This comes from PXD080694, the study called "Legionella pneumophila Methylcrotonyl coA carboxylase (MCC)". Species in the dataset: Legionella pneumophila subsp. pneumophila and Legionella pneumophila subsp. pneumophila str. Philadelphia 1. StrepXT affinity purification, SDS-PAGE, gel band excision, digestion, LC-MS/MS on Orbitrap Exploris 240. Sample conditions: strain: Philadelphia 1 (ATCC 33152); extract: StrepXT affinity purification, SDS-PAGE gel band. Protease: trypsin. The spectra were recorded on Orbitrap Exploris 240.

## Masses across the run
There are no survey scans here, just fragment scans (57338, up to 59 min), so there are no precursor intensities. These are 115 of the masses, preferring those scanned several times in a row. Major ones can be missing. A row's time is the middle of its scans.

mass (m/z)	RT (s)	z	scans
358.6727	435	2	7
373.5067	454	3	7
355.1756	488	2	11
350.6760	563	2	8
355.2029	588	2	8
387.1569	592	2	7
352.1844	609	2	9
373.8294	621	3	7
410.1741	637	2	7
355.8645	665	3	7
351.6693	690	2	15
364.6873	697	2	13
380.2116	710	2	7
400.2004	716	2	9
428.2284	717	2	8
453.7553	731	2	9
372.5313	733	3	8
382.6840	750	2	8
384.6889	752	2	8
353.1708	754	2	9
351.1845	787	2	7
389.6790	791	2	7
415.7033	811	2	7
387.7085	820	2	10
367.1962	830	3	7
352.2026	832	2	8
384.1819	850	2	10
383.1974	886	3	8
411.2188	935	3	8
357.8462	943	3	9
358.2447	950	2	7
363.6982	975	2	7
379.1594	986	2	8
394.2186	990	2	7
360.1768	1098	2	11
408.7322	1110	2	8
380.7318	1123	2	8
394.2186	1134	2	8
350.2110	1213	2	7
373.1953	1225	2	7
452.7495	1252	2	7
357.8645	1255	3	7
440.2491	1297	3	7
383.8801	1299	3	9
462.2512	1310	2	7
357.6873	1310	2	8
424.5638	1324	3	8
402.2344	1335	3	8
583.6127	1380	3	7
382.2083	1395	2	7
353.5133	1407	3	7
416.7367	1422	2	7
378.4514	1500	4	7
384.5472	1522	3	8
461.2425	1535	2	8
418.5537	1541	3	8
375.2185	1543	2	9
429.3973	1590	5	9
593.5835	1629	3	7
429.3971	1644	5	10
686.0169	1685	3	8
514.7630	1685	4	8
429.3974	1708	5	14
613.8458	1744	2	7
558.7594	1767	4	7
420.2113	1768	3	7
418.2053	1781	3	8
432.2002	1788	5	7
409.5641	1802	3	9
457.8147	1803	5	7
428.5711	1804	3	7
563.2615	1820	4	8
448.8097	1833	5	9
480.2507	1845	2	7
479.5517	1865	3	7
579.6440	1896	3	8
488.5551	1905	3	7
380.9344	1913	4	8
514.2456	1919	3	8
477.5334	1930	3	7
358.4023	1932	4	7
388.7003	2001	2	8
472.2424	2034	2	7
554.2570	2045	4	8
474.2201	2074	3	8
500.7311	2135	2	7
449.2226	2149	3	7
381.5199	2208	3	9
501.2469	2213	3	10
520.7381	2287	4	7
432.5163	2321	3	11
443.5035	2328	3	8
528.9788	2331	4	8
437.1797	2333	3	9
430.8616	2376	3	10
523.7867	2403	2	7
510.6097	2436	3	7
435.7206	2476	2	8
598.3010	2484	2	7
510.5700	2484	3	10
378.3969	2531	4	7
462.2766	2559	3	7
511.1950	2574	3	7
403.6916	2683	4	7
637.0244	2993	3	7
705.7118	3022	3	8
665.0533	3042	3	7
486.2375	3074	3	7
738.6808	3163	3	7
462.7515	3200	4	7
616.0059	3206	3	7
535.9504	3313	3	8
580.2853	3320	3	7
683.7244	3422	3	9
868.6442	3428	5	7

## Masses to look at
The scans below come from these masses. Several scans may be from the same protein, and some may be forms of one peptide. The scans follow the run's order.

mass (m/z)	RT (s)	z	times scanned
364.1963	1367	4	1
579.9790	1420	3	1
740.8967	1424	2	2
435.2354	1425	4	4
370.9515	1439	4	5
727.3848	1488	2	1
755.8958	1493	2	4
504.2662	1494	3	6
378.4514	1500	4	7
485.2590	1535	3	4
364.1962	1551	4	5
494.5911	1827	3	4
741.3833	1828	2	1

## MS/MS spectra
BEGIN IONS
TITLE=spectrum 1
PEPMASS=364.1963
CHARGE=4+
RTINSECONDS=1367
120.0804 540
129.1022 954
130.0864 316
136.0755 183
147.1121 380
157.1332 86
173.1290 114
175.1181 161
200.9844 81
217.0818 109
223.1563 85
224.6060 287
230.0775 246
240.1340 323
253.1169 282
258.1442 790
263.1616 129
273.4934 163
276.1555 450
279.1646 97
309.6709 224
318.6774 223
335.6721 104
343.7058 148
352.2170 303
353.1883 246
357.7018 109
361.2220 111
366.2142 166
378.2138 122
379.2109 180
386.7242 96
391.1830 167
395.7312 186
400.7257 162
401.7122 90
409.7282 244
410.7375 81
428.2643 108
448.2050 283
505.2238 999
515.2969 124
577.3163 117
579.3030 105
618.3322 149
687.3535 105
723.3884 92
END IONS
What each peak is:
147.1121,y1 +K
276.1555,y2 +E
391.1830,y3 +D
448.2050,y4 +G
224.6060,y4(2+)
505.2238,y5 +G
253.1169,y5(2+)
258.1442,b2 +EK
318.6774,b5(2+) +IHQ
129.1022,y1-H2O
130.0864,y1-NH3
240.1340,b2-H2O
618.3322,b5-H2O
309.6709,b5-H2O(2+)
366.2142,b6-H2O(2+)
409.7282,b7-H2O(2+)
230.0775,internal GGD
379.2109,internal IHQ
Sequence: EKIHQISLGGDEK, probability 0.99

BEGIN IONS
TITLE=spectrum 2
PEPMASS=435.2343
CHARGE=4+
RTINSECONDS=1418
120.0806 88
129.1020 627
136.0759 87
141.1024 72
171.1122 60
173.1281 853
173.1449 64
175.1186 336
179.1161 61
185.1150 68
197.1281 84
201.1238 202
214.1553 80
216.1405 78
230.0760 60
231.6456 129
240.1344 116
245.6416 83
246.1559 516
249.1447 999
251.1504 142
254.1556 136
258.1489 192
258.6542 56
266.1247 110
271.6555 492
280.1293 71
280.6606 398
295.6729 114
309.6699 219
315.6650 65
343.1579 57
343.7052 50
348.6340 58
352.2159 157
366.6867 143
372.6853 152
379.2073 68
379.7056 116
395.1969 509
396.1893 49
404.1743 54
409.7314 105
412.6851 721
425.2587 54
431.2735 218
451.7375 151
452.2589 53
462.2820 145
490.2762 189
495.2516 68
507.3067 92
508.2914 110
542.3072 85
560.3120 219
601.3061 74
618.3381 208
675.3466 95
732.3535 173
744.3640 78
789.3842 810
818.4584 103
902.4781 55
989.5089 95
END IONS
Compared with scan 1, the neutral mass is about 284.15 Da heavier. Shared peaks include scan 1's b2. Shifted by that mass, divided by the ion's charge: scan 1's y1 to 431.2735 (y3 here), y2 to 560.3120 (y4 here), y3 to 675.3466 (y5 here), y4 to 732.3535 (y6 here), y4(2+) to 366.6867 (y6(2+) here).
What each peak is:
175.1186,y1 +R
246.1559,y2 +A
431.2735,y3 +K(cam)
216.1405,y3(2+)
560.3120,y4 +E
280.6606,y4(2+)
675.3466,y5 +D
732.3535,y6 +G
366.6867,y6(2+)
789.3842,y7 +G
395.1969,y7(2+)
902.4781,y8 +L
451.7375,y8(2+)
989.5089,y9 +S
495.2516,y9(2+)
258.1489,b2 +EK
508.2914,b4 +IH
542.3072,y4-H2O
271.6555,y4-H2O(2+)
240.1344,b2-H2O
490.2762,b4-H2O
245.6416,b4-H2O(2+)
618.3381,b5-H2O
309.6699,b5-H2O(2+)
818.4584,b7-H2O
409.7314,b7-H2O(2+)
171.1122,internal LG
173.1281,internal IS-CO
201.1238,internal IS
230.0760,internal GGD
251.1504,internal IH
266.1247,internal HQ
379.2073,internal IHQ
507.3067,internal KIHQ
Sequence: EKIHQISLGGDEK(cam)AR, probability 0.90

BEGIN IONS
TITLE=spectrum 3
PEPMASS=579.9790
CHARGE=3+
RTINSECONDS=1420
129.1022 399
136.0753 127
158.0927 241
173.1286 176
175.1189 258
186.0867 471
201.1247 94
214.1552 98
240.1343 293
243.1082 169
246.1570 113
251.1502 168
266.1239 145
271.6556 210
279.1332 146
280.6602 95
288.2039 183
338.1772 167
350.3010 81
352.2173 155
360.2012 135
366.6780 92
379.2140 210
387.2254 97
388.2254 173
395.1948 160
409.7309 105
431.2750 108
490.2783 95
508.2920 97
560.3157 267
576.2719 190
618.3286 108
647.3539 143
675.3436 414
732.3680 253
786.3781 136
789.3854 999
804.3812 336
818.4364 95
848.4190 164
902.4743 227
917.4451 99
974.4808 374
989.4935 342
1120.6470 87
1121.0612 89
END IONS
Same neutral mass as scan 2, at another charge and at about the same time. Shared peaks include scan 2's y4, y4(2+), y5, y6, y7, y7(2+), y8 and y9.
What each peak is:
175.1189,y1 +R
246.1570,y2 +A
431.2750,y3 +K(cam)
560.3157,y4 +E
280.6602,y4(2+)
675.3436,y5 +D
338.1772,y5(2+)
732.3680,y6 +G
789.3854,y7 +G
395.1948,y7(2+)
902.4743,y8 +L
989.4935,y9 +S
508.2920,b4
158.0927,y1-NH3
271.6556,y4-H2O(2+)
240.1343,b2-H2O
490.2783,b4-H2O
618.3286,b5-H2O
818.4364,b7-H2O
409.7309,b7-H2O(2+)
173.1286,internal IS-CO
201.1247,internal IS
251.1502,internal IH
266.1239,internal HQ
Sequence: EKIHQISLGGDEK(cam)AR, probability 0.90

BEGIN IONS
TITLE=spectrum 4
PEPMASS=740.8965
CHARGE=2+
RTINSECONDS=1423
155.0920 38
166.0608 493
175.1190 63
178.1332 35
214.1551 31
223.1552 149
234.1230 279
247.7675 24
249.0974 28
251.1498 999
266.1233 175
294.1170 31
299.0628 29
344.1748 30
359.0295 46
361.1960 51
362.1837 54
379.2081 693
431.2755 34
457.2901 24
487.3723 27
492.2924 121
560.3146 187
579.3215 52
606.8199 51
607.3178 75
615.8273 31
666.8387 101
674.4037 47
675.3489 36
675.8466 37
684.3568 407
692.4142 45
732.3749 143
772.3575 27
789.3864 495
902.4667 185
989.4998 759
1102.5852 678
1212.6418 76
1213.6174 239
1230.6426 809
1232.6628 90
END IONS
Against scan 2, the neutral mass is about 257.13 Da lighter. Shared peaks include that scan's y1, y3, y4, y5, y7, y8 and y9.
What each peak is:
175.1190,y1 +R
431.2755,y3 +K(cam)A
560.3146,y4 +E
675.3489,y5 +D
789.3864,y7 +GG
902.4667,y8 +L
989.4998,y9 +S
1102.5852,y10 +I
1230.6426,y11 +Q
615.8273,y11(2+)
684.3568,y12(2+) +H
251.1498,b2 +IH
379.2081,b3 +Q
492.2924,b4 +I
579.3215,b5 +S
692.4142,b6 +L
772.3575,y7-NH3
1212.6418,y11-H2O
1213.6174,y11-NH3
606.8199,y11-H2O(2+)
607.3178,y11-NH3(2+)
675.8466,y12-NH3(2+)
361.1960,b3-H2O
362.1837,b3-NH3
674.4037,b6-H2O
223.1552,a2
266.1233,internal HQ
Sequence: IHQISLGGDEK(cam)AR, probability 0.70

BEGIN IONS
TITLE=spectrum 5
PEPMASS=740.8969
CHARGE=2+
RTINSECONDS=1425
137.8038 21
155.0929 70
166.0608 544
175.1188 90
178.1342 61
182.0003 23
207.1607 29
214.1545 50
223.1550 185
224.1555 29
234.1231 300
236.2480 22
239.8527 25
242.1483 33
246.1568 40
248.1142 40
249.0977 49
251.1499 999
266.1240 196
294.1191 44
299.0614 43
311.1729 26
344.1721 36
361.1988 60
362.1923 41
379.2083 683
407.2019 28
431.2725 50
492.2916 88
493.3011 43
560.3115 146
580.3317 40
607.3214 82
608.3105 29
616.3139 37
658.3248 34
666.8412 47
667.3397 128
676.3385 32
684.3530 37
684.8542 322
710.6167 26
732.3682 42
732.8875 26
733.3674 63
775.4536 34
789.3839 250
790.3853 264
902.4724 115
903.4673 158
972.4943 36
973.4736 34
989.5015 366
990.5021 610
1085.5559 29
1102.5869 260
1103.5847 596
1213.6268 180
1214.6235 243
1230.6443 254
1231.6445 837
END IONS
Compared with scan 2, this peptide measures about 257.13 Da lighter. The peaks in common include scan 2's y1, y2, y3, y4, y6, y7, y8 and y9.
What each peak is:
175.1188,y1 +R
246.1568,y2 +A
431.2725,y3 +K(cam)
560.3115,y4 +E
732.3682,y6 +GD
789.3839,y7 +G
902.4724,y8 +L
989.5015,y9 +S
1102.5869,y10 +I
1230.6443,y11 +Q
684.3530,y12(2+) +H
251.1499,b2 +IH
379.2083,b3 +Q
492.2916,b4 +I
1085.5559,y10-NH3
1213.6268,y11-NH3
361.1988,b3-H2O
903.4673,b9-H2O
223.1550,a2
214.1545,internal QI-CO
242.1483,internal QI
266.1240,internal HQ
1214.6235,y11-NH3+i
Sequence: IHQISLGGDEK(cam)AR, probability 0.75

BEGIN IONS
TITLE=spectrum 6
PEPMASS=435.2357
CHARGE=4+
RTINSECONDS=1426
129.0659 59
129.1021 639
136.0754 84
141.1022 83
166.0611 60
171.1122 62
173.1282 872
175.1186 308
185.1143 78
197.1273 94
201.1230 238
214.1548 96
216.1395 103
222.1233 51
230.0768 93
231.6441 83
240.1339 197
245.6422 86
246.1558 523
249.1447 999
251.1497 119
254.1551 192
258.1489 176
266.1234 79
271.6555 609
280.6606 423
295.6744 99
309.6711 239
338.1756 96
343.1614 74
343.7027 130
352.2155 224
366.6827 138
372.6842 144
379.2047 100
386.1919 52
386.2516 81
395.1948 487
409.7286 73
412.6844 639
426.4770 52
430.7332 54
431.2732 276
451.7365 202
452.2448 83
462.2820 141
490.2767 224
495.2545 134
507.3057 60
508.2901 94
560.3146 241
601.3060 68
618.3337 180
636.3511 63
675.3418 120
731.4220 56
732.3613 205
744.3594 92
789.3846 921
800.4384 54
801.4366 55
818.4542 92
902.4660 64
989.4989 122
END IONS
Same neutral mass as scan 3, in a different charge state and at about the same time. Recurring here: that scan's y4(2+), y5, y5(2+), y6, y7, y7(2+), y8 and y9.
What each peak is:
175.1186,y1 +R
246.1558,y2 +A
431.2732,y3 +K(cam)
216.1395,y3(2+)
560.3146,y4 +E
280.6606,y4(2+)
675.3418,y5 +D
338.1756,y5(2+)
732.3613,y6 +G
366.6827,y6(2+)
789.3846,y7 +G
395.1948,y7(2+)
902.4660,y8 +L
451.7365,y8(2+)
989.4989,y9 +S
495.2545,y9(2+)
258.1489,b2 +EK
508.2901,b4 +IH
636.3511,b5 +Q
271.6555,y4-H2O(2+)
386.1919,y7-H2O(2+)
240.1339,b2-H2O
490.2767,b4-H2O
245.6422,b4-H2O(2+)
618.3337,b5-H2O
309.6711,b5-H2O(2+)
731.4220,b6-H2O
818.4542,b7-H2O
409.7286,b7-H2O(2+)
430.7332,precursor-H2O(4+)
171.1122,internal LG
173.1282,internal IS-CO
201.1230,internal IS
230.0768,internal GGD
251.1497,internal IH
266.1234,internal HQ
343.1614,internal LGGD
507.3057,internal KIHQ
Sequence: EKIHQISLGGDEK(cam)AR, probability 0.90

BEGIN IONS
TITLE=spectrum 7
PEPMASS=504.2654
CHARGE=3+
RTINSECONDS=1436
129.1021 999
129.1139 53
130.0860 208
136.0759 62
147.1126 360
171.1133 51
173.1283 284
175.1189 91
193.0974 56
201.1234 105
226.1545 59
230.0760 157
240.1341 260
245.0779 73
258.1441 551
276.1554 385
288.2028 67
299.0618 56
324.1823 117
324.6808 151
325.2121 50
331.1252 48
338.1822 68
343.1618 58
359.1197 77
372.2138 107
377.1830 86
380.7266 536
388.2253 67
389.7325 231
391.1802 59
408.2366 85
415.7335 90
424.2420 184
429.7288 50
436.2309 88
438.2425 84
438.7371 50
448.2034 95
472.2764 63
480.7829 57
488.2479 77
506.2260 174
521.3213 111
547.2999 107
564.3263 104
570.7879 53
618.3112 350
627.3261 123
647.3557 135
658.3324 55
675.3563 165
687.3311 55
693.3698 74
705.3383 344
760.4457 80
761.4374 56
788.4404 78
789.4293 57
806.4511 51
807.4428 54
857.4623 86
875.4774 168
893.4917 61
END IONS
Against scan 1, this peptide measures about 57.02 Da heavier. Shared peaks include that scan's b2, y1, y2, y3 and y4.
What each peak is:
147.1126,y1 +K
276.1554,y2 +E
391.1802,y3 +D
448.2034,y4 +G
618.3112,y6 +LG
705.3383,y7 +S
570.7879,y10(2+) +H(cam)QI
627.3261,y11(2+) +I
258.1441,b2 +EK
693.3698,b5 +IH(cam)Q
806.4511,b6 +I
893.4917,b7 +S
129.1021,y1-H2O
130.0860,y1-NH3
687.3311,y7-H2O
240.1341,b2-H2O
547.2999,b4-H2O
675.3563,b5-H2O
338.1822,b5-H2O(2+)
788.4404,b6-H2O
789.4293,b6-NH3
875.4774,b7-H2O
438.2425,b7-H2O(2+)
438.7371,b7-NH3(2+)
171.1133,internal LG
173.1283,internal IS-CO
201.1234,internal IS
230.0760,internal GGD
245.0779,internal DE
343.1618,internal LGGD
359.1197,internal GGDE
436.2309,internal IH(cam)Q
564.3263,internal KIH(cam)Q
Sequence: EKIH(cam)QISLGGDEK, probability 0.75

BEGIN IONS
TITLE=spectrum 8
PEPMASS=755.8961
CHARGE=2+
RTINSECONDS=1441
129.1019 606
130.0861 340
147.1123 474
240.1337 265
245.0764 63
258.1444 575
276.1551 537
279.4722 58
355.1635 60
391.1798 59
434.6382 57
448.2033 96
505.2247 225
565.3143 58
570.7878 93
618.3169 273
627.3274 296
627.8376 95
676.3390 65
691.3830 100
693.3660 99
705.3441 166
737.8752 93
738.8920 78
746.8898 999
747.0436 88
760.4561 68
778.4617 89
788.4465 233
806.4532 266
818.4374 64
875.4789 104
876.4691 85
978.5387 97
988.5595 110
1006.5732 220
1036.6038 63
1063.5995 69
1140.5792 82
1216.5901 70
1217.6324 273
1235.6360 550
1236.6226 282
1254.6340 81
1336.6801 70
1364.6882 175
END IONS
Against scan 1, the neutral mass is about 57.02 Da heavier. Shared peaks include that scan's b2, y1, y2, y3, y4 and y5.
What each peak is:
147.1123,y1 +K
276.1551,y2 +E
391.1798,y3 +D
448.2033,y4 +G
505.2247,y5 +G
618.3169,y6 +L
705.3441,y7 +S
818.4374,y8 +I
1140.5792,y10 +H(cam)Q
570.7878,y10(2+)
627.3274,y11(2+) +I
691.3830,y12(2+) +K
258.1444,b2 +EK
565.3143,b4 +IH(cam)
693.3660,b5 +Q
806.4532,b6 +I
1006.5732,b8 +SL
1063.5995,b9 +G
1235.6360,b11 +GD
1364.6882,b12 +E
129.1019,y1-H2O
130.0861,y1-NH3
1236.6226,y11-NH3
240.1337,b2-H2O
676.3390,b5-NH3
788.4465,b6-H2O
875.4789,b7-H2O
876.4691,b7-NH3
988.5595,b8-H2O
1217.6324,b11-H2O
778.4617,a6
1336.6801,a12
746.8898,precursor-H2O(2+)
245.0764,internal DE
Sequence: EKIH(cam)QISLGGDEK, probability 0.90

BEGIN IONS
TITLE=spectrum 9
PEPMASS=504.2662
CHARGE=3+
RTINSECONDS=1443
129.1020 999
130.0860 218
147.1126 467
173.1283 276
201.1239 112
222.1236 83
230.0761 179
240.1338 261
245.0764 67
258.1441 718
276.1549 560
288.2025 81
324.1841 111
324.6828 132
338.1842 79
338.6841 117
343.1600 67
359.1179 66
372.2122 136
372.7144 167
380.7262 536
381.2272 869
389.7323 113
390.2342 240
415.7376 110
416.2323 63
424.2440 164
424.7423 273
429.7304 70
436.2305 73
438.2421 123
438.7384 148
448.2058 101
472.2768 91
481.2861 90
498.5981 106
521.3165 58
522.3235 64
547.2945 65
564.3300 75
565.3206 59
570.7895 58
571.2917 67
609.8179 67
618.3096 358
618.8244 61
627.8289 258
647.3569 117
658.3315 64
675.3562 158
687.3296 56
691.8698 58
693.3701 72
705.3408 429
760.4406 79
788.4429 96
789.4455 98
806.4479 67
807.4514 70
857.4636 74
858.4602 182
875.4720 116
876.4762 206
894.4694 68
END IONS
The same neutral mass as scan 8, at another charge and at about the same time. Shared peaks include scan 8's b5, b6, y1, y2, y4, y6, y7 and y10(2+).
What each peak is:
147.1126,y1 +K
276.1549,y2 +E
448.2058,y4 +GD
618.3096,y6 +LG
705.3408,y7 +S
570.7895,y10(2+) +H(cam)QI
258.1441,b2 +EK
693.3701,b5 +IH(cam)Q
806.4479,b6 +I
129.1020,y1-H2O
130.0860,y1-NH3
687.3296,y7-H2O
240.1338,b2-H2O
547.2945,b4-H2O
675.3562,b5-H2O
338.1842,b5-H2O(2+)
788.4429,b6-H2O
875.4720,b7-H2O
438.2421,b7-H2O(2+)
438.7384,b7-NH3(2+)
498.5981,precursor-NH3(3+)
230.0761,internal GGD
343.1600,internal LGGD
359.1179,internal GGDE
436.2305,internal IH(cam)Q
571.2917,y10(2+)+i
789.4455,b6-H2O+i
Sequence: EKIH(cam)QISLGGDEK, probability 0.65

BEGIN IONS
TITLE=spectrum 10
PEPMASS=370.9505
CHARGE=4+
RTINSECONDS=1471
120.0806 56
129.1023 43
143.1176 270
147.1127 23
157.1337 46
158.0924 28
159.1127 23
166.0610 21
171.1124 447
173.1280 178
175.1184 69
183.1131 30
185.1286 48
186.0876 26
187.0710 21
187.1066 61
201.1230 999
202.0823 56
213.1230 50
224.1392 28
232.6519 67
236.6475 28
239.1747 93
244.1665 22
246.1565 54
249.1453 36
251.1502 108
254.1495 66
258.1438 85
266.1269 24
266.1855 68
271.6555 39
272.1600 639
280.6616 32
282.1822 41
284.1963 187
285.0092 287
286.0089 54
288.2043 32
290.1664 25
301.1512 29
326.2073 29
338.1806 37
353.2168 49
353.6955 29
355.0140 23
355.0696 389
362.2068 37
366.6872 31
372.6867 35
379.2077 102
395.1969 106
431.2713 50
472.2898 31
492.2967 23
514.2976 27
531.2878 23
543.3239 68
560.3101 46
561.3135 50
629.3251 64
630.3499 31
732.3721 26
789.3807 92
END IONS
Compared with scan 2, this peptide measures about 257.14 Da lighter. The peaks in common include that scan's y1, y2, y3, y4, y4(2+), y6(2+), y7 and y7(2+). Shifted by that mass: scan 2's b4 to 251.1502 (b2 here), y9 to 732.3721 (y6 here).
What each peak is:
175.1184,y1 +R
246.1565,y2 +A
431.2713,y3 +K(cam)
560.3101,y4 +E
280.6616,y4(2+)
338.1806,y5(2+) +D
732.3721,y6 +G
366.6872,y6(2+)
789.3807,y7 +G
395.1969,y7(2+)
251.1502,b2 +IH
379.2077,b3 +Q
492.2967,b4 +I
290.1664,b5(2+) +S
158.0924,y1-NH3
271.6555,y4-H2O(2+)
561.3135,b5-H2O
Sequence: IHQISLGGDEK(cam)AR, probability 0.75

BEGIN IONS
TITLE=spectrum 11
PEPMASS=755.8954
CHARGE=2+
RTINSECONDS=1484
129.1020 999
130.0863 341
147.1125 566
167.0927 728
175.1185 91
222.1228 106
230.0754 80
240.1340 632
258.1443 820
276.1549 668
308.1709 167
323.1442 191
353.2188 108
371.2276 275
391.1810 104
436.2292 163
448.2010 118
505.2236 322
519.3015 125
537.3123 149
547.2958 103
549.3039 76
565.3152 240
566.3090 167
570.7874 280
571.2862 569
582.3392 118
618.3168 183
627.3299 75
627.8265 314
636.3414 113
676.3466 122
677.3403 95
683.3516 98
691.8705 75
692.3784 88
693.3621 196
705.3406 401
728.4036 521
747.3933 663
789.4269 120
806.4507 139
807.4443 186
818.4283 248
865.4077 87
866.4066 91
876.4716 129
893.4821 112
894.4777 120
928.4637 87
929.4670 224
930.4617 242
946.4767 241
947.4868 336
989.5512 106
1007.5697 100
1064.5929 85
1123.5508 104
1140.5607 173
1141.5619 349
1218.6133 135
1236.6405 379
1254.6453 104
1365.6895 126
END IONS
Same precursor as scan 8. Recurring here: that scan's y3, y4, y5, y7, y8, y10, y10(2+) and y11(2+).
What each peak is:
147.1125,y1 +K
276.1549,y2 +E
391.1810,y3 +D
448.2010,y4 +G
505.2236,y5 +G
705.3406,y7 +SL
818.4283,y8 +I
946.4767,y9 +Q
1140.5607,y10 +H(cam)
570.7874,y10(2+)
627.3299,y11(2+) +I
258.1443,b2 +EK
371.2276,b3 +I
693.3621,b5 +H(cam)Q
806.4507,b6 +I
893.4821,b7 +S
129.1020,y1-H2O
130.0863,y1-NH3
928.4637,y9-H2O
240.1340,b2-H2O
353.2188,b3-H2O
547.2958,b4-H2O
676.3466,b5-NH3
789.4269,b6-NH3
1218.6133,b11-NH3
230.0754,internal GGD
308.1709,internal IH(cam)
323.1442,internal H(cam)Q
436.2292,internal IH(cam)Q
894.4777,b7+i
Sequence: EKIH(cam)QISLGGDEK, probability 0.90

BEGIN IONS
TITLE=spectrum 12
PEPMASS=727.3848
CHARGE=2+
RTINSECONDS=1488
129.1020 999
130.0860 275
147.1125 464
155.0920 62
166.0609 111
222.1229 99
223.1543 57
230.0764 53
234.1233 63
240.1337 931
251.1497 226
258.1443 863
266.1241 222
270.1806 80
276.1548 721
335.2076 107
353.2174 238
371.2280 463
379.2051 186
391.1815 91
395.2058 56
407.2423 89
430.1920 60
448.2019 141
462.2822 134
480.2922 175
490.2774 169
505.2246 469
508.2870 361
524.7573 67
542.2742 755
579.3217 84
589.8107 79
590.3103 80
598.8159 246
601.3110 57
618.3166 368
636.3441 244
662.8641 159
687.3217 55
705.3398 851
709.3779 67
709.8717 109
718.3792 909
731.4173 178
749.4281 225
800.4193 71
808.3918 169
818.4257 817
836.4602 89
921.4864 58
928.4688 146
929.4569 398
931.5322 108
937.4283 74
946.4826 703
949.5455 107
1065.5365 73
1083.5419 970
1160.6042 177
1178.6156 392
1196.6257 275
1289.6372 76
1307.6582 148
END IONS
Same neutral mass as scan 1, in a different charge state, but 2 min later. The peaks in common include that scan's b2, y1, y2, y3, y4 and y5.
What each peak is:
147.1125,y1 +K
276.1548,y2 +E
391.1815,y3 +D
448.2019,y4 +G
505.2246,y5 +G
705.3398,y7 +SL
818.4257,y8 +I
946.4826,y9 +Q
1083.5419,y10 +H
542.2742,y10(2+)
1196.6257,y11 +I
598.8159,y11(2+)
662.8641,y12(2+) +K
258.1443,b2 +EK
371.2280,b3 +I
508.2870,b4 +H
636.3441,b5 +Q
749.4281,b6 +I
836.4602,b7 +S
949.5455,b8 +L
1178.6156,b11 +GGD
589.8107,b11(2+)
1307.6582,b12 +E
129.1020,y1-H2O
130.0860,y1-NH3
430.1920,y4-H2O
800.4193,y8-H2O
928.4688,y9-H2O
929.4569,y9-NH3
1065.5365,y10-H2O
240.1337,b2-H2O
353.2174,b3-H2O
490.2774,b4-H2O
731.4173,b6-H2O
931.5322,b8-H2O
1160.6042,b11-H2O
1289.6372,b12-H2O
480.2922,a4
718.3792,precursor-H2O(2+)
223.1543,internal IH-CO
230.0764,internal GGD
251.1497,internal IH
266.1241,internal HQ
379.2051,internal IHQ
590.3103,b11(2+)+i
Sequence: EKIHQISLGGDEK, probability 0.99

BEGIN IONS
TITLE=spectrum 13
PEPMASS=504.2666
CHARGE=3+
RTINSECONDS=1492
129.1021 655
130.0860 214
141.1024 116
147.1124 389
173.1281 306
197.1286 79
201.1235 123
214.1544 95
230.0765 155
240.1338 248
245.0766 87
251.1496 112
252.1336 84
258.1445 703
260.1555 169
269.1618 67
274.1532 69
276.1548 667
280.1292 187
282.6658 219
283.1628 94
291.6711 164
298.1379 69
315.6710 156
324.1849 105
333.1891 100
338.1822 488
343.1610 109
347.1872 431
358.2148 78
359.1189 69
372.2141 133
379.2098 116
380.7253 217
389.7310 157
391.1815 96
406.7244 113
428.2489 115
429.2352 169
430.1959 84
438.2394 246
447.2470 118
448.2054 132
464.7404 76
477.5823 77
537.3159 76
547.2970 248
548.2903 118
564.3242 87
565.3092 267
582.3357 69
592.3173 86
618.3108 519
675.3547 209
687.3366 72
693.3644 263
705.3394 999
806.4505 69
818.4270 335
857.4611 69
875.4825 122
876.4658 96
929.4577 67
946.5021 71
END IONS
What each peak is:
147.1124,y1 +K
276.1548,y2 +E
391.1815,y3 +D
448.2054,y4 +G
618.3108,y6 +LG
705.3394,y7 +S
818.4270,y8 +I
428.2489,b3 +(cam)-EKI
565.3092,b4 +H
283.1628,b4(2+)
693.3644,b5 +Q
347.1872,b5(2+)
806.4505,b6 +I
447.2470,b7(2+) +S
129.1021,y1-H2O
130.0860,y1-NH3
258.1445,y2-H2O
430.1959,y4-H2O
687.3366,y7-H2O
929.4577,y9-NH3
464.7404,y9-H2O(2+)
298.1379,b2-NH3
547.2970,b4-H2O
548.2903,b4-NH3
274.1532,b4-H2O(2+)
675.3547,b5-H2O
338.1822,b5-H2O(2+)
875.4825,b7-H2O
876.4658,b7-NH3
438.2394,b7-H2O(2+)
537.3159,a4
173.1281,internal IS-CO
201.1235,internal IS
230.0765,internal GGD
245.0766,internal DE
251.1496,internal IH
343.1610,internal LGGD
359.1189,internal GGDE
379.2098,internal IHQ
Sequence: (cam)-EKIHQISLGGDEK, probability 0.35 / EK(cam)IHQISLGGDEK, probability 0.25 / E(cam)KIHQISLGGDEK, probability 0.05 / EKIH(cam)QISLGGDEK, probability 0.05

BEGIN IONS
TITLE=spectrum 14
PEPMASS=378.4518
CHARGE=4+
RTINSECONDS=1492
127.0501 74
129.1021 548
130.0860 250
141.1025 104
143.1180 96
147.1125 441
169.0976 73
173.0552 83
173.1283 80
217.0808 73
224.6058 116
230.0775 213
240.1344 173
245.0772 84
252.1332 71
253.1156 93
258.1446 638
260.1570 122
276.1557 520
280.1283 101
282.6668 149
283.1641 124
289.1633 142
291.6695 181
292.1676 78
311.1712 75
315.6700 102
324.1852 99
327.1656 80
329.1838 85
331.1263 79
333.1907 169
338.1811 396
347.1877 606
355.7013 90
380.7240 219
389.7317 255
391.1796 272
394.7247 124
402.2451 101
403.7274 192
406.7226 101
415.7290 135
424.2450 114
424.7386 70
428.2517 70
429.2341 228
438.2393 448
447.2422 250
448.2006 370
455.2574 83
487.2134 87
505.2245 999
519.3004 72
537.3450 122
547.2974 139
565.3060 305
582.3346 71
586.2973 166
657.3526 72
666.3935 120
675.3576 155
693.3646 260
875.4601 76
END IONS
What each peak is:
147.1125,y1 +K
276.1557,y2 +E
391.1796,y3 +D
448.2006,y4 +G
224.6058,y4(2+)
505.2245,y5 +G
253.1156,y5(2+)
428.2517,b3 +(cam)-EKI
565.3060,b4 +H
693.3646,b5 +Q
347.1877,b5(2+)
403.7274,b6(2+) +I
447.2422,b7(2+) +S
129.1021,y1-H2O
130.0860,y1-NH3
258.1446,y2-H2O
487.2134,y5-H2O
547.2974,b4-H2O
675.3576,b5-H2O
338.1811,b5-H2O(2+)
394.7247,b6-H2O(2+)
875.4601,b7-H2O
438.2393,b7-H2O(2+)
173.0552,internal GD
217.0808,internal DE-CO
230.0775,internal GGD
245.0772,internal DE
311.1712,internal QIS-H2O
329.1838,internal QIS
Sequence: (cam)-EKIHQISLGGDEK, probability 0.35 / EK(cam)IHQISLGGDEK, probability 0.25 / E(cam)KIHQISLGGDEK, probability 0.05 / EKIH(cam)QISLGGDEK, probability 0.05

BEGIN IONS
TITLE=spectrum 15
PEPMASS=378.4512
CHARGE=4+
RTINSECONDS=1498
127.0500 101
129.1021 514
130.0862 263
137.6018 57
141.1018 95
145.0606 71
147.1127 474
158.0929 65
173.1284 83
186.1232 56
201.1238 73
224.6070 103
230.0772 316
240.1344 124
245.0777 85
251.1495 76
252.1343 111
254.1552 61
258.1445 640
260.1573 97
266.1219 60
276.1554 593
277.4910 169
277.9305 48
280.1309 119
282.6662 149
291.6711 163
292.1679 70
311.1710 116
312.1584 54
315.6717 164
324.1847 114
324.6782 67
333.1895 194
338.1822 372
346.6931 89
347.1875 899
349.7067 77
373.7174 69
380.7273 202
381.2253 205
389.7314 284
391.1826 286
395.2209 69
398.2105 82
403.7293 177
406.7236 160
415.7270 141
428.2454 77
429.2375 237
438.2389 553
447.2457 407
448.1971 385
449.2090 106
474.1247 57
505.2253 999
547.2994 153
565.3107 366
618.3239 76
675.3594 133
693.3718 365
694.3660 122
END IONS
Same neutral mass as scan 11, in a different charge state and at about the same time. A modification may sit on another residue here, which would move the fragments between the two sites. The peaks in common include that scan's b5, y1, y2, y3 and y5.
What each peak is:
147.1127,y1 +K
276.1554,y2 +E
391.1826,y3 +D
224.6070,y4(2+) +G
505.2253,y5 +G
565.3107,b4
693.3718,b5 +Q
347.1875,b5(2+)
403.7293,b6(2+) +I
447.2457,b7(2+) +S
618.3239,b11(2+)
129.1021,y1-H2O
130.0862,y1-NH3
258.1445,y2-H2O
547.2994,b4-H2O
675.3594,b5-H2O
338.1822,b5-H2O(2+)
395.2209,b6-NH3(2+)
438.2389,b7-H2O(2+)
173.1284,internal IS-CO
201.1238,internal IS
230.0772,internal GGD
245.0777,internal DE
251.1495,internal IH
Sequence: (cam)-EKIHQISLGGDEK, probability 0.55 / EK(cam)IHQISLGGDEK, probability 0.10 / EKIH(cam)QISLGGDEK, probability 0.05

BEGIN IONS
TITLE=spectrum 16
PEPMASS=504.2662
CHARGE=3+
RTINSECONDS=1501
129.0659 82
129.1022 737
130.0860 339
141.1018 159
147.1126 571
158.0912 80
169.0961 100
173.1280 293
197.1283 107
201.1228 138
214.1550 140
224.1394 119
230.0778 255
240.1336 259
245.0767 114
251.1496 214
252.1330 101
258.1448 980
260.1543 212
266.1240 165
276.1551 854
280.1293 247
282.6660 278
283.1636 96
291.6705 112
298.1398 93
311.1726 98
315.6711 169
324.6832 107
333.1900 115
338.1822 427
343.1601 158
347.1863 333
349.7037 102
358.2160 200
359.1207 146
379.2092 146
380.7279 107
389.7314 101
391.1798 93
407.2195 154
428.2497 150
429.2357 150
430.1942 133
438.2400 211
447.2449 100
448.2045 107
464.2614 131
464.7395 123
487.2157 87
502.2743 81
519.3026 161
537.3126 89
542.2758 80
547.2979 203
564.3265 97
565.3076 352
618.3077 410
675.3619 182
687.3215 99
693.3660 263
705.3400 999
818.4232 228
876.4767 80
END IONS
Same neutral mass as scan 11, in a different charge state and at about the same time. A modification may sit on another residue here, which would move the fragments between the two sites. Recurring here: scan 11's b5, y1, y2, y3, y4, y7 and y8.
What each peak is:
147.1126,y1 +K
276.1551,y2 +E
391.1798,y3 +D
448.2045,y4 +G
618.3077,y6 +LG
705.3400,y7 +S
818.4232,y8 +I
542.2758,y10(2+) +HQ
428.2497,b3 +(cam)-EKI
565.3076,b4 +H
693.3660,b5 +Q
347.1863,b5(2+)
447.2449,b7(2+) +IS
129.1022,y1-H2O
130.0860,y1-NH3
258.1448,y2-H2O
430.1942,y4-H2O
487.2157,y5-H2O
464.7395,y9-H2O(2+)
298.1398,b2-NH3
547.2979,b4-H2O
675.3619,b5-H2O
338.1822,b5-H2O(2+)
438.2400,b7-H2O(2+)
537.3126,a4
173.1280,internal IS-CO
201.1228,internal IS
230.0778,internal GGD
245.0767,internal DE
251.1496,internal IH
266.1240,internal HQ
343.1601,internal LGGD
359.1207,internal GGDE
379.2092,internal IHQ
Sequence: (cam)-EKIHQISLGGDEK, probability 0.60 / EK(cam)IHQISLGGDEK, probability 0.10

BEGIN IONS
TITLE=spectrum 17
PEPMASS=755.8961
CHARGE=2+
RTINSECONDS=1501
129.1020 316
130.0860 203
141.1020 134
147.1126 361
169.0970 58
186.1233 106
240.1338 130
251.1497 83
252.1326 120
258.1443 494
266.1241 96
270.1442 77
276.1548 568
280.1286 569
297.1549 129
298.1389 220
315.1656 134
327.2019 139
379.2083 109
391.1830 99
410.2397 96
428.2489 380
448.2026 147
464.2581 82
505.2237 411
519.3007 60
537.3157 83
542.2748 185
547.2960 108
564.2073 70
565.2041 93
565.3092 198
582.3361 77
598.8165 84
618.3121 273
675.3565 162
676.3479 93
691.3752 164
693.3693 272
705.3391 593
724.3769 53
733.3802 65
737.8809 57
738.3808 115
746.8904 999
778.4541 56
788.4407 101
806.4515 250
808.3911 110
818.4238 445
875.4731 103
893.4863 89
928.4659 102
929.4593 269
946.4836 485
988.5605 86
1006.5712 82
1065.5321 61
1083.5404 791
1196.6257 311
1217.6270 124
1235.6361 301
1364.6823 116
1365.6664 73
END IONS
Same precursor as scan 8. A modification may sit on another residue here, which would move the fragments between the two sites. Shared peaks include scan 8's y2, y3, y4, y5, y6, y7, y8 and y12(2+).
What each peak is:
147.1126,y1 +K
276.1548,y2 +E
391.1830,y3 +D
448.2026,y4 +G
505.2237,y5 +G
618.3121,y6 +L
705.3391,y7 +S
818.4238,y8 +I
946.4836,y9 +Q
1083.5404,y10 +H
542.2748,y10(2+)
1196.6257,y11 +I
598.8165,y11(2+)
691.3752,y12(2+) +K(cam)
315.1656,b2 +EK(cam)
428.2489,b3 +I
565.3092,b4 +H
693.3693,b5 +Q
806.4515,b6 +I
893.4863,b7 +S
1006.5712,b8 +L
1235.6361,b11 +GGD
1364.6823,b12 +E
129.1020,y1-H2O
130.0860,y1-NH3
258.1443,y2-H2O
928.4659,y9-H2O
929.4593,y9-NH3
1065.5321,y10-H2O
297.1549,b2-H2O
298.1389,b2-NH3
410.2397,b3-H2O
547.2960,b4-H2O
675.3565,b5-H2O
788.4407,b6-H2O
875.4731,b7-H2O
988.5605,b8-H2O
1217.6270,b11-H2O
537.3157,a4
778.4541,a6
746.8904,precursor-H2O(2+)
251.1497,internal IH
266.1241,internal HQ
379.2083,internal IHQ
Sequence: EK(cam)IHQISLGGDEK, probability 0.70

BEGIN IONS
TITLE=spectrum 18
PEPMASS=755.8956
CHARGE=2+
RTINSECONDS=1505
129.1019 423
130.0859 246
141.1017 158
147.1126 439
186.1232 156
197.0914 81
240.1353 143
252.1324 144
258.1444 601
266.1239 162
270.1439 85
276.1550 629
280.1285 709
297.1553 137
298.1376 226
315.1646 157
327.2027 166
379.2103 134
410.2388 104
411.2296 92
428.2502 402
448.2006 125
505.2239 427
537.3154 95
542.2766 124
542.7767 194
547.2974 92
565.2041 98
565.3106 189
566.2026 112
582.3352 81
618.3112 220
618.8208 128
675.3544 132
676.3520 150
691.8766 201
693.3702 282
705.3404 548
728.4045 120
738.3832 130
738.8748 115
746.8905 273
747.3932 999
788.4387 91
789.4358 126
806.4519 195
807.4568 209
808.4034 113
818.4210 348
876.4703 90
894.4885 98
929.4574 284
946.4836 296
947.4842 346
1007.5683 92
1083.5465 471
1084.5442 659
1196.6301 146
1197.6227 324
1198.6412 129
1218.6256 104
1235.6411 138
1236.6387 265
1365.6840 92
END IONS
What each peak is:
147.1126,y1 +K
276.1550,y2 +E
448.2006,y4 +GD
505.2239,y5 +G
618.3112,y6 +L
705.3404,y7 +S
818.4210,y8 +I
946.4836,y9 +Q
1083.5465,y10 +H
542.2766,y10(2+)
1196.6301,y11 +I
315.1646,b2 +EK(cam)
428.2502,b3 +I
565.3106,b4 +H
693.3702,b5 +Q
806.4519,b6 +I
1235.6411,b11
129.1019,y1-H2O
130.0859,y1-NH3
258.1444,y2-H2O
929.4574,y9-NH3
297.1553,b2-H2O
298.1376,b2-NH3
410.2388,b3-H2O
411.2296,b3-NH3
547.2974,b4-H2O
675.3544,b5-H2O
676.3520,b5-NH3
788.4387,b6-H2O
789.4358,b6-NH3
876.4703,b7-NH3
1218.6256,b11-NH3
537.3154,a4
746.8905,precursor-H2O(2+)
747.3932,precursor-NH3(2+)
266.1239,internal HQ
379.2103,internal IHQ
947.4842,y9+i
Sequence: EK(cam)IHQISLGGDEK, probability 0.35 / (cam)-EKIHQISLGGDEK, probability 0.35 / E(cam)KIHQISLGGDEK, probability 0.05

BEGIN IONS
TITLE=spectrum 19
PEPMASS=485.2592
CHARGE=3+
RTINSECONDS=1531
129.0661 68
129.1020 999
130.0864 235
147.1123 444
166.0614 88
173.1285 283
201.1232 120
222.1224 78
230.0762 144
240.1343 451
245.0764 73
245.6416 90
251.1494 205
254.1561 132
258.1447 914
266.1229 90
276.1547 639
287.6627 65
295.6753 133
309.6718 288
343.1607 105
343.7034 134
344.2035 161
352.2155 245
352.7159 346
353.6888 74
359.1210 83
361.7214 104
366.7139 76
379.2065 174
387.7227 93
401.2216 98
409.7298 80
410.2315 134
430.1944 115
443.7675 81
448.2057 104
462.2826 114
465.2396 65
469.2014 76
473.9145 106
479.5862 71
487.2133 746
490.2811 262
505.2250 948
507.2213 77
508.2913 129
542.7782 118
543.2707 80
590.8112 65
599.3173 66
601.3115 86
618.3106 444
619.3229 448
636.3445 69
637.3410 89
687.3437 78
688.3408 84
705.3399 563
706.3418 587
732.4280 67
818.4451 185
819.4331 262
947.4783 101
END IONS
The same neutral mass as scan 1, in a different charge state, but 3 min later. Shared peaks include scan 1's b2, y1, y2, y4 and y5.
What each peak is:
147.1123,y1 +K
276.1547,y2 +E
448.2057,y4 +GD
505.2250,y5 +G
618.3106,y6 +L
705.3399,y7 +S
258.1447,b2 +EK
508.2913,b4 +IH
636.3445,b5 +Q
129.1020,y1-H2O
130.0864,y1-NH3
430.1944,y4-H2O
487.2133,y5-H2O
465.2396,y9-NH3(2+)
240.1343,b2-H2O
490.2811,b4-H2O
245.6416,b4-H2O(2+)
619.3229,b5-NH3
309.6718,b5-H2O(2+)
818.4451,b7-H2O
819.4331,b7-NH3
409.7298,b7-H2O(2+)
479.5862,precursor-NH3(3+)
173.1285,internal IS-CO
201.1232,internal IS
230.0762,internal GGD
245.0764,internal DE
251.1494,internal IH
266.1229,internal HQ
343.1607,internal LGGD
359.1210,internal GGDE
379.2065,internal IHQ
Sequence: EKIHQISLGGDEK, probability 0.99

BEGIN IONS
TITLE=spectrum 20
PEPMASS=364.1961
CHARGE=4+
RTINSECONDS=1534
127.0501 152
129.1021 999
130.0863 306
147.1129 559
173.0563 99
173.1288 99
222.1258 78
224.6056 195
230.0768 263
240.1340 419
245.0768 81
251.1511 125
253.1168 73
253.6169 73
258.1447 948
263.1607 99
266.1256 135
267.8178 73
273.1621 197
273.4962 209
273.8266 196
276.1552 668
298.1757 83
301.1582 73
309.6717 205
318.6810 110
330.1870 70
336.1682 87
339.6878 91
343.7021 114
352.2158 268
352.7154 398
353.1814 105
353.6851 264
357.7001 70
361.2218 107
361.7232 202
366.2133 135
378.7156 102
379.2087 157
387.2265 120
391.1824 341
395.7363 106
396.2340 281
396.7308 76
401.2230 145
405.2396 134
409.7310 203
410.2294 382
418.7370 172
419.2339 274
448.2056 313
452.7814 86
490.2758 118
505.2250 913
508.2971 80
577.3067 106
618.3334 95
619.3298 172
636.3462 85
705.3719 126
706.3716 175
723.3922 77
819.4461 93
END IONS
Same neutral mass as scan 12, in a different charge state. Recurring here: that scan's b2, b5, y1, y2, y3, y4 and y5.
What each peak is:
147.1129,y1 +K
276.1552,y2 +E
391.1824,y3 +D
448.2056,y4 +G
224.6056,y4(2+)
505.2250,y5 +G
253.1168,y5(2+)
258.1447,b2 +EK
636.3462,b5 +IHQ
318.6810,b5(2+)
418.7370,b7(2+) +IS
129.1021,y1-H2O
130.0863,y1-NH3
240.1340,b2-H2O
490.2758,b4-H2O
618.3334,b5-H2O
309.6717,b5-H2O(2+)
366.2133,b6-H2O(2+)
409.7310,b7-H2O(2+)
173.0563,internal GD
230.0768,internal GGD
245.0768,internal DE
251.1511,internal IH
266.1256,internal HQ
379.2087,internal IHQ
Sequence: EKIHQISLGGDEK, probability 0.99

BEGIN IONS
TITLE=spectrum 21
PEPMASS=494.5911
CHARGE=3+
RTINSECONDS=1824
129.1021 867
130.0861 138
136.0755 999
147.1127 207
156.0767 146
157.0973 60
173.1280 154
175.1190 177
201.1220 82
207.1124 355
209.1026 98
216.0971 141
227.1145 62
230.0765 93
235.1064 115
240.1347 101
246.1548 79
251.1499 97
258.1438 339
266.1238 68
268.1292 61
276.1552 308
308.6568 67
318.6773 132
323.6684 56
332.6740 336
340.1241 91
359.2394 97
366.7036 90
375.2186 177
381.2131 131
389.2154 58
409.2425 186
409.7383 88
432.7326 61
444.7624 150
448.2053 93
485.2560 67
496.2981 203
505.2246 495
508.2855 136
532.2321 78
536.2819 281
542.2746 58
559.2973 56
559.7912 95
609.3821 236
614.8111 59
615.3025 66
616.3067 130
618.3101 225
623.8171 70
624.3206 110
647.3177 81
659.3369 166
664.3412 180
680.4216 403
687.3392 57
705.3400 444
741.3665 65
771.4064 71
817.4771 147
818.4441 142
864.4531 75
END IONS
Compared with scan 1, this peptide measures about 28.00 Da heavier. Shared peaks include that scan's y1, y2, y4 and y5. Moved by the same mass, divided by the ion's charge: that scan's b5(2+) to 332.6740.
What each peak is:
147.1127,y1 +K
276.1552,y2 +E
448.2053,y4 +GD
505.2246,y5 +G
618.3101,y6 +L
705.3400,y7 +S
542.2746,y10(2+) +HQI
536.2819,b4
664.3412,b5 +Q
332.6740,b5(2+)
389.2154,b6(2+) +I
864.4531,b7 +S
432.7326,b7(2+)
129.1021,y1-H2O
130.0861,y1-NH3
268.1292,b2-H2O
381.2131,b3-H2O
647.3177,b5-NH3
323.6684,b5-H2O(2+)
258.1438,a2
508.2855,a4
230.0765,internal GGD
Sequence: (fo)-EKIHQISLGGDEK, probability 0.70 / EK(fo)IHQISLGGDEK, probability 0.15

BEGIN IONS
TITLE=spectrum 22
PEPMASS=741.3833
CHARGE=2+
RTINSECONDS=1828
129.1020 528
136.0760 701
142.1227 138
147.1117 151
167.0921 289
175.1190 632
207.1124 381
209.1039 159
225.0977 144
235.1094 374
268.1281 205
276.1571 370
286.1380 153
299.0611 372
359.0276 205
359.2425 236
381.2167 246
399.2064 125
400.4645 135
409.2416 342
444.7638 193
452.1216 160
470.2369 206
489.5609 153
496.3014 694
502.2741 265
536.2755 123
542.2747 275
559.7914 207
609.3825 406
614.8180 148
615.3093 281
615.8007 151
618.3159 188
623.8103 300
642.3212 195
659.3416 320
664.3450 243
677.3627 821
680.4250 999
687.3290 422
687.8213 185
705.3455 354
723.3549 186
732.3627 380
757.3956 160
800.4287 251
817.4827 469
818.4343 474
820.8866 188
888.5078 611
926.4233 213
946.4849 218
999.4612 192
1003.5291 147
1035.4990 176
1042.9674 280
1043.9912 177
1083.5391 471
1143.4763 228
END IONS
Relative to scan 1, this peptide measures about 28.00 Da heavier. The peaks in common include scan 1's y1 and y2. Shifted by that mass: scan 1's b2 to 286.1380.
What each peak is:
147.1117,y1 +K
276.1571,y2 +E
618.3159,y6
705.3455,y7 +S
818.4343,y8 +I
946.4849,y9 +Q
1083.5391,y10 +H
542.2747,y10(2+)
286.1380,b2 +EK(fo)
536.2755,b4 +IH
664.3450,b5 +Q
129.1020,y1-H2O
687.3290,y7-H2O
800.4287,y8-H2O
268.1281,b2-H2O
381.2167,b3-H2O
Sequence: EK(fo)IHQISLGGDEK, probability 0.70 / (fo)-EKIHQISLGGDEK, probability 0.15

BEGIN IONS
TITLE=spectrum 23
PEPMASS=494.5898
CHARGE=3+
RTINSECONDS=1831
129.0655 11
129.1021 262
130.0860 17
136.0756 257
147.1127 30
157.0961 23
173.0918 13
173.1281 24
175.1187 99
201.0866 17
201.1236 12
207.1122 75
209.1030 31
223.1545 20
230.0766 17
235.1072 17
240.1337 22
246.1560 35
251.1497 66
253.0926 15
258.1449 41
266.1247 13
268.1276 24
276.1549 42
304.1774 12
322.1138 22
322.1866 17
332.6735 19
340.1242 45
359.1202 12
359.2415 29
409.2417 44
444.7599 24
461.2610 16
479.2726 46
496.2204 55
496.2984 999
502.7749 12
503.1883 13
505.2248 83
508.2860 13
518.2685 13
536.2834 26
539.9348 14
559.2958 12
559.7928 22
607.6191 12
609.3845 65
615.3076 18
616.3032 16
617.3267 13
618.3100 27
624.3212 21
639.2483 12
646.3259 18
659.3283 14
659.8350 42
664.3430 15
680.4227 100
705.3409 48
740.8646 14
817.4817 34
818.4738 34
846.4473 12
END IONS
What each peak is:
147.1127,y1 +K
276.1549,y2 +E
505.2248,y5 +GGD
618.3100,y6 +L
705.3409,y7 +S
536.2834,b4
664.3430,b5 +Q
332.6735,b5(2+)
129.1021,y1-H2O
130.0860,y1-NH3
268.1276,b2-H2O
518.2685,b4-H2O
646.3259,b5-H2O
846.4473,b7-H2O
659.3283,b12-H2O(2+)
258.1449,a2
508.2860,a4
Sequence: (fo)-EKIHQISLGGDEK, probability 0.30 / EK(fo)IHQISLGGDEK, probability 0.10

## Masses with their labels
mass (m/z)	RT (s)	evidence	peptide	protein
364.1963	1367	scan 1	EKIHQISLGGDEK	Propionyl CoA carboxylase beta subunit (Q5ZUH1)
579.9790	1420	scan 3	EKIHQISLGGDEK(cam)AR	Propionyl CoA carboxylase beta subunit (Q5ZUH1)
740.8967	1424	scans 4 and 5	IHQISLGGDEK(cam)AR (uncertain)	Propionyl CoA carboxylase beta subunit (Q5ZUH1), if the peptide is right
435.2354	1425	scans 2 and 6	EKIHQISLGGDEK(cam)AR	Propionyl CoA carboxylase beta subunit (Q5ZUH1)
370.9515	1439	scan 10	IHQISLGGDEK(cam)AR (uncertain)	Propionyl CoA carboxylase beta subunit (Q5ZUH1), if the peptide is right
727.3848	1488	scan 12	EKIHQISLGGDEK	Propionyl CoA carboxylase beta subunit (Q5ZUH1)
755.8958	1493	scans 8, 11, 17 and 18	EKIH(cam)QISLGGDEK	Propionyl CoA carboxylase beta subunit (Q5ZUH1)
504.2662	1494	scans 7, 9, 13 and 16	EKIH(cam)QISLGGDEK (uncertain)	Propionyl CoA carboxylase beta subunit (Q5ZUH1), if the peptide is right
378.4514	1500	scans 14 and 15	(cam)-EKIHQISLGGDEK (uncertain)	Propionyl CoA carboxylase beta subunit (Q5ZUH1), if the peptide is right
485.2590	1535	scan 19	EKIHQISLGGDEK	Propionyl CoA carboxylase beta subunit (Q5ZUH1)
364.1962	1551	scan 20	EKIHQISLGGDEK	Propionyl CoA carboxylase beta subunit (Q5ZUH1)
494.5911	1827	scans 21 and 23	(fo)-EKIHQISLGGDEK (site uncertain)	Propionyl CoA carboxylase beta subunit (Q5ZUH1)
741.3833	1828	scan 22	EK(fo)IHQISLGGDEK (site uncertain)	Propionyl CoA carboxylase beta subunit (Q5ZUH1)

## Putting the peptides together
- Scans 1, 2, 3, 6, 8, 11, 12, 19, 20, 21 and 22: 2 peptides of Propionyl CoA carboxylase beta subunit (lpg1827, Q5ZUH1). These scans cover residues 31-45 of its 535 residues. Scans 4, 5, 7, 9, 10, 13, 14, 15, 16, 17, 18 and 23 may belong here too.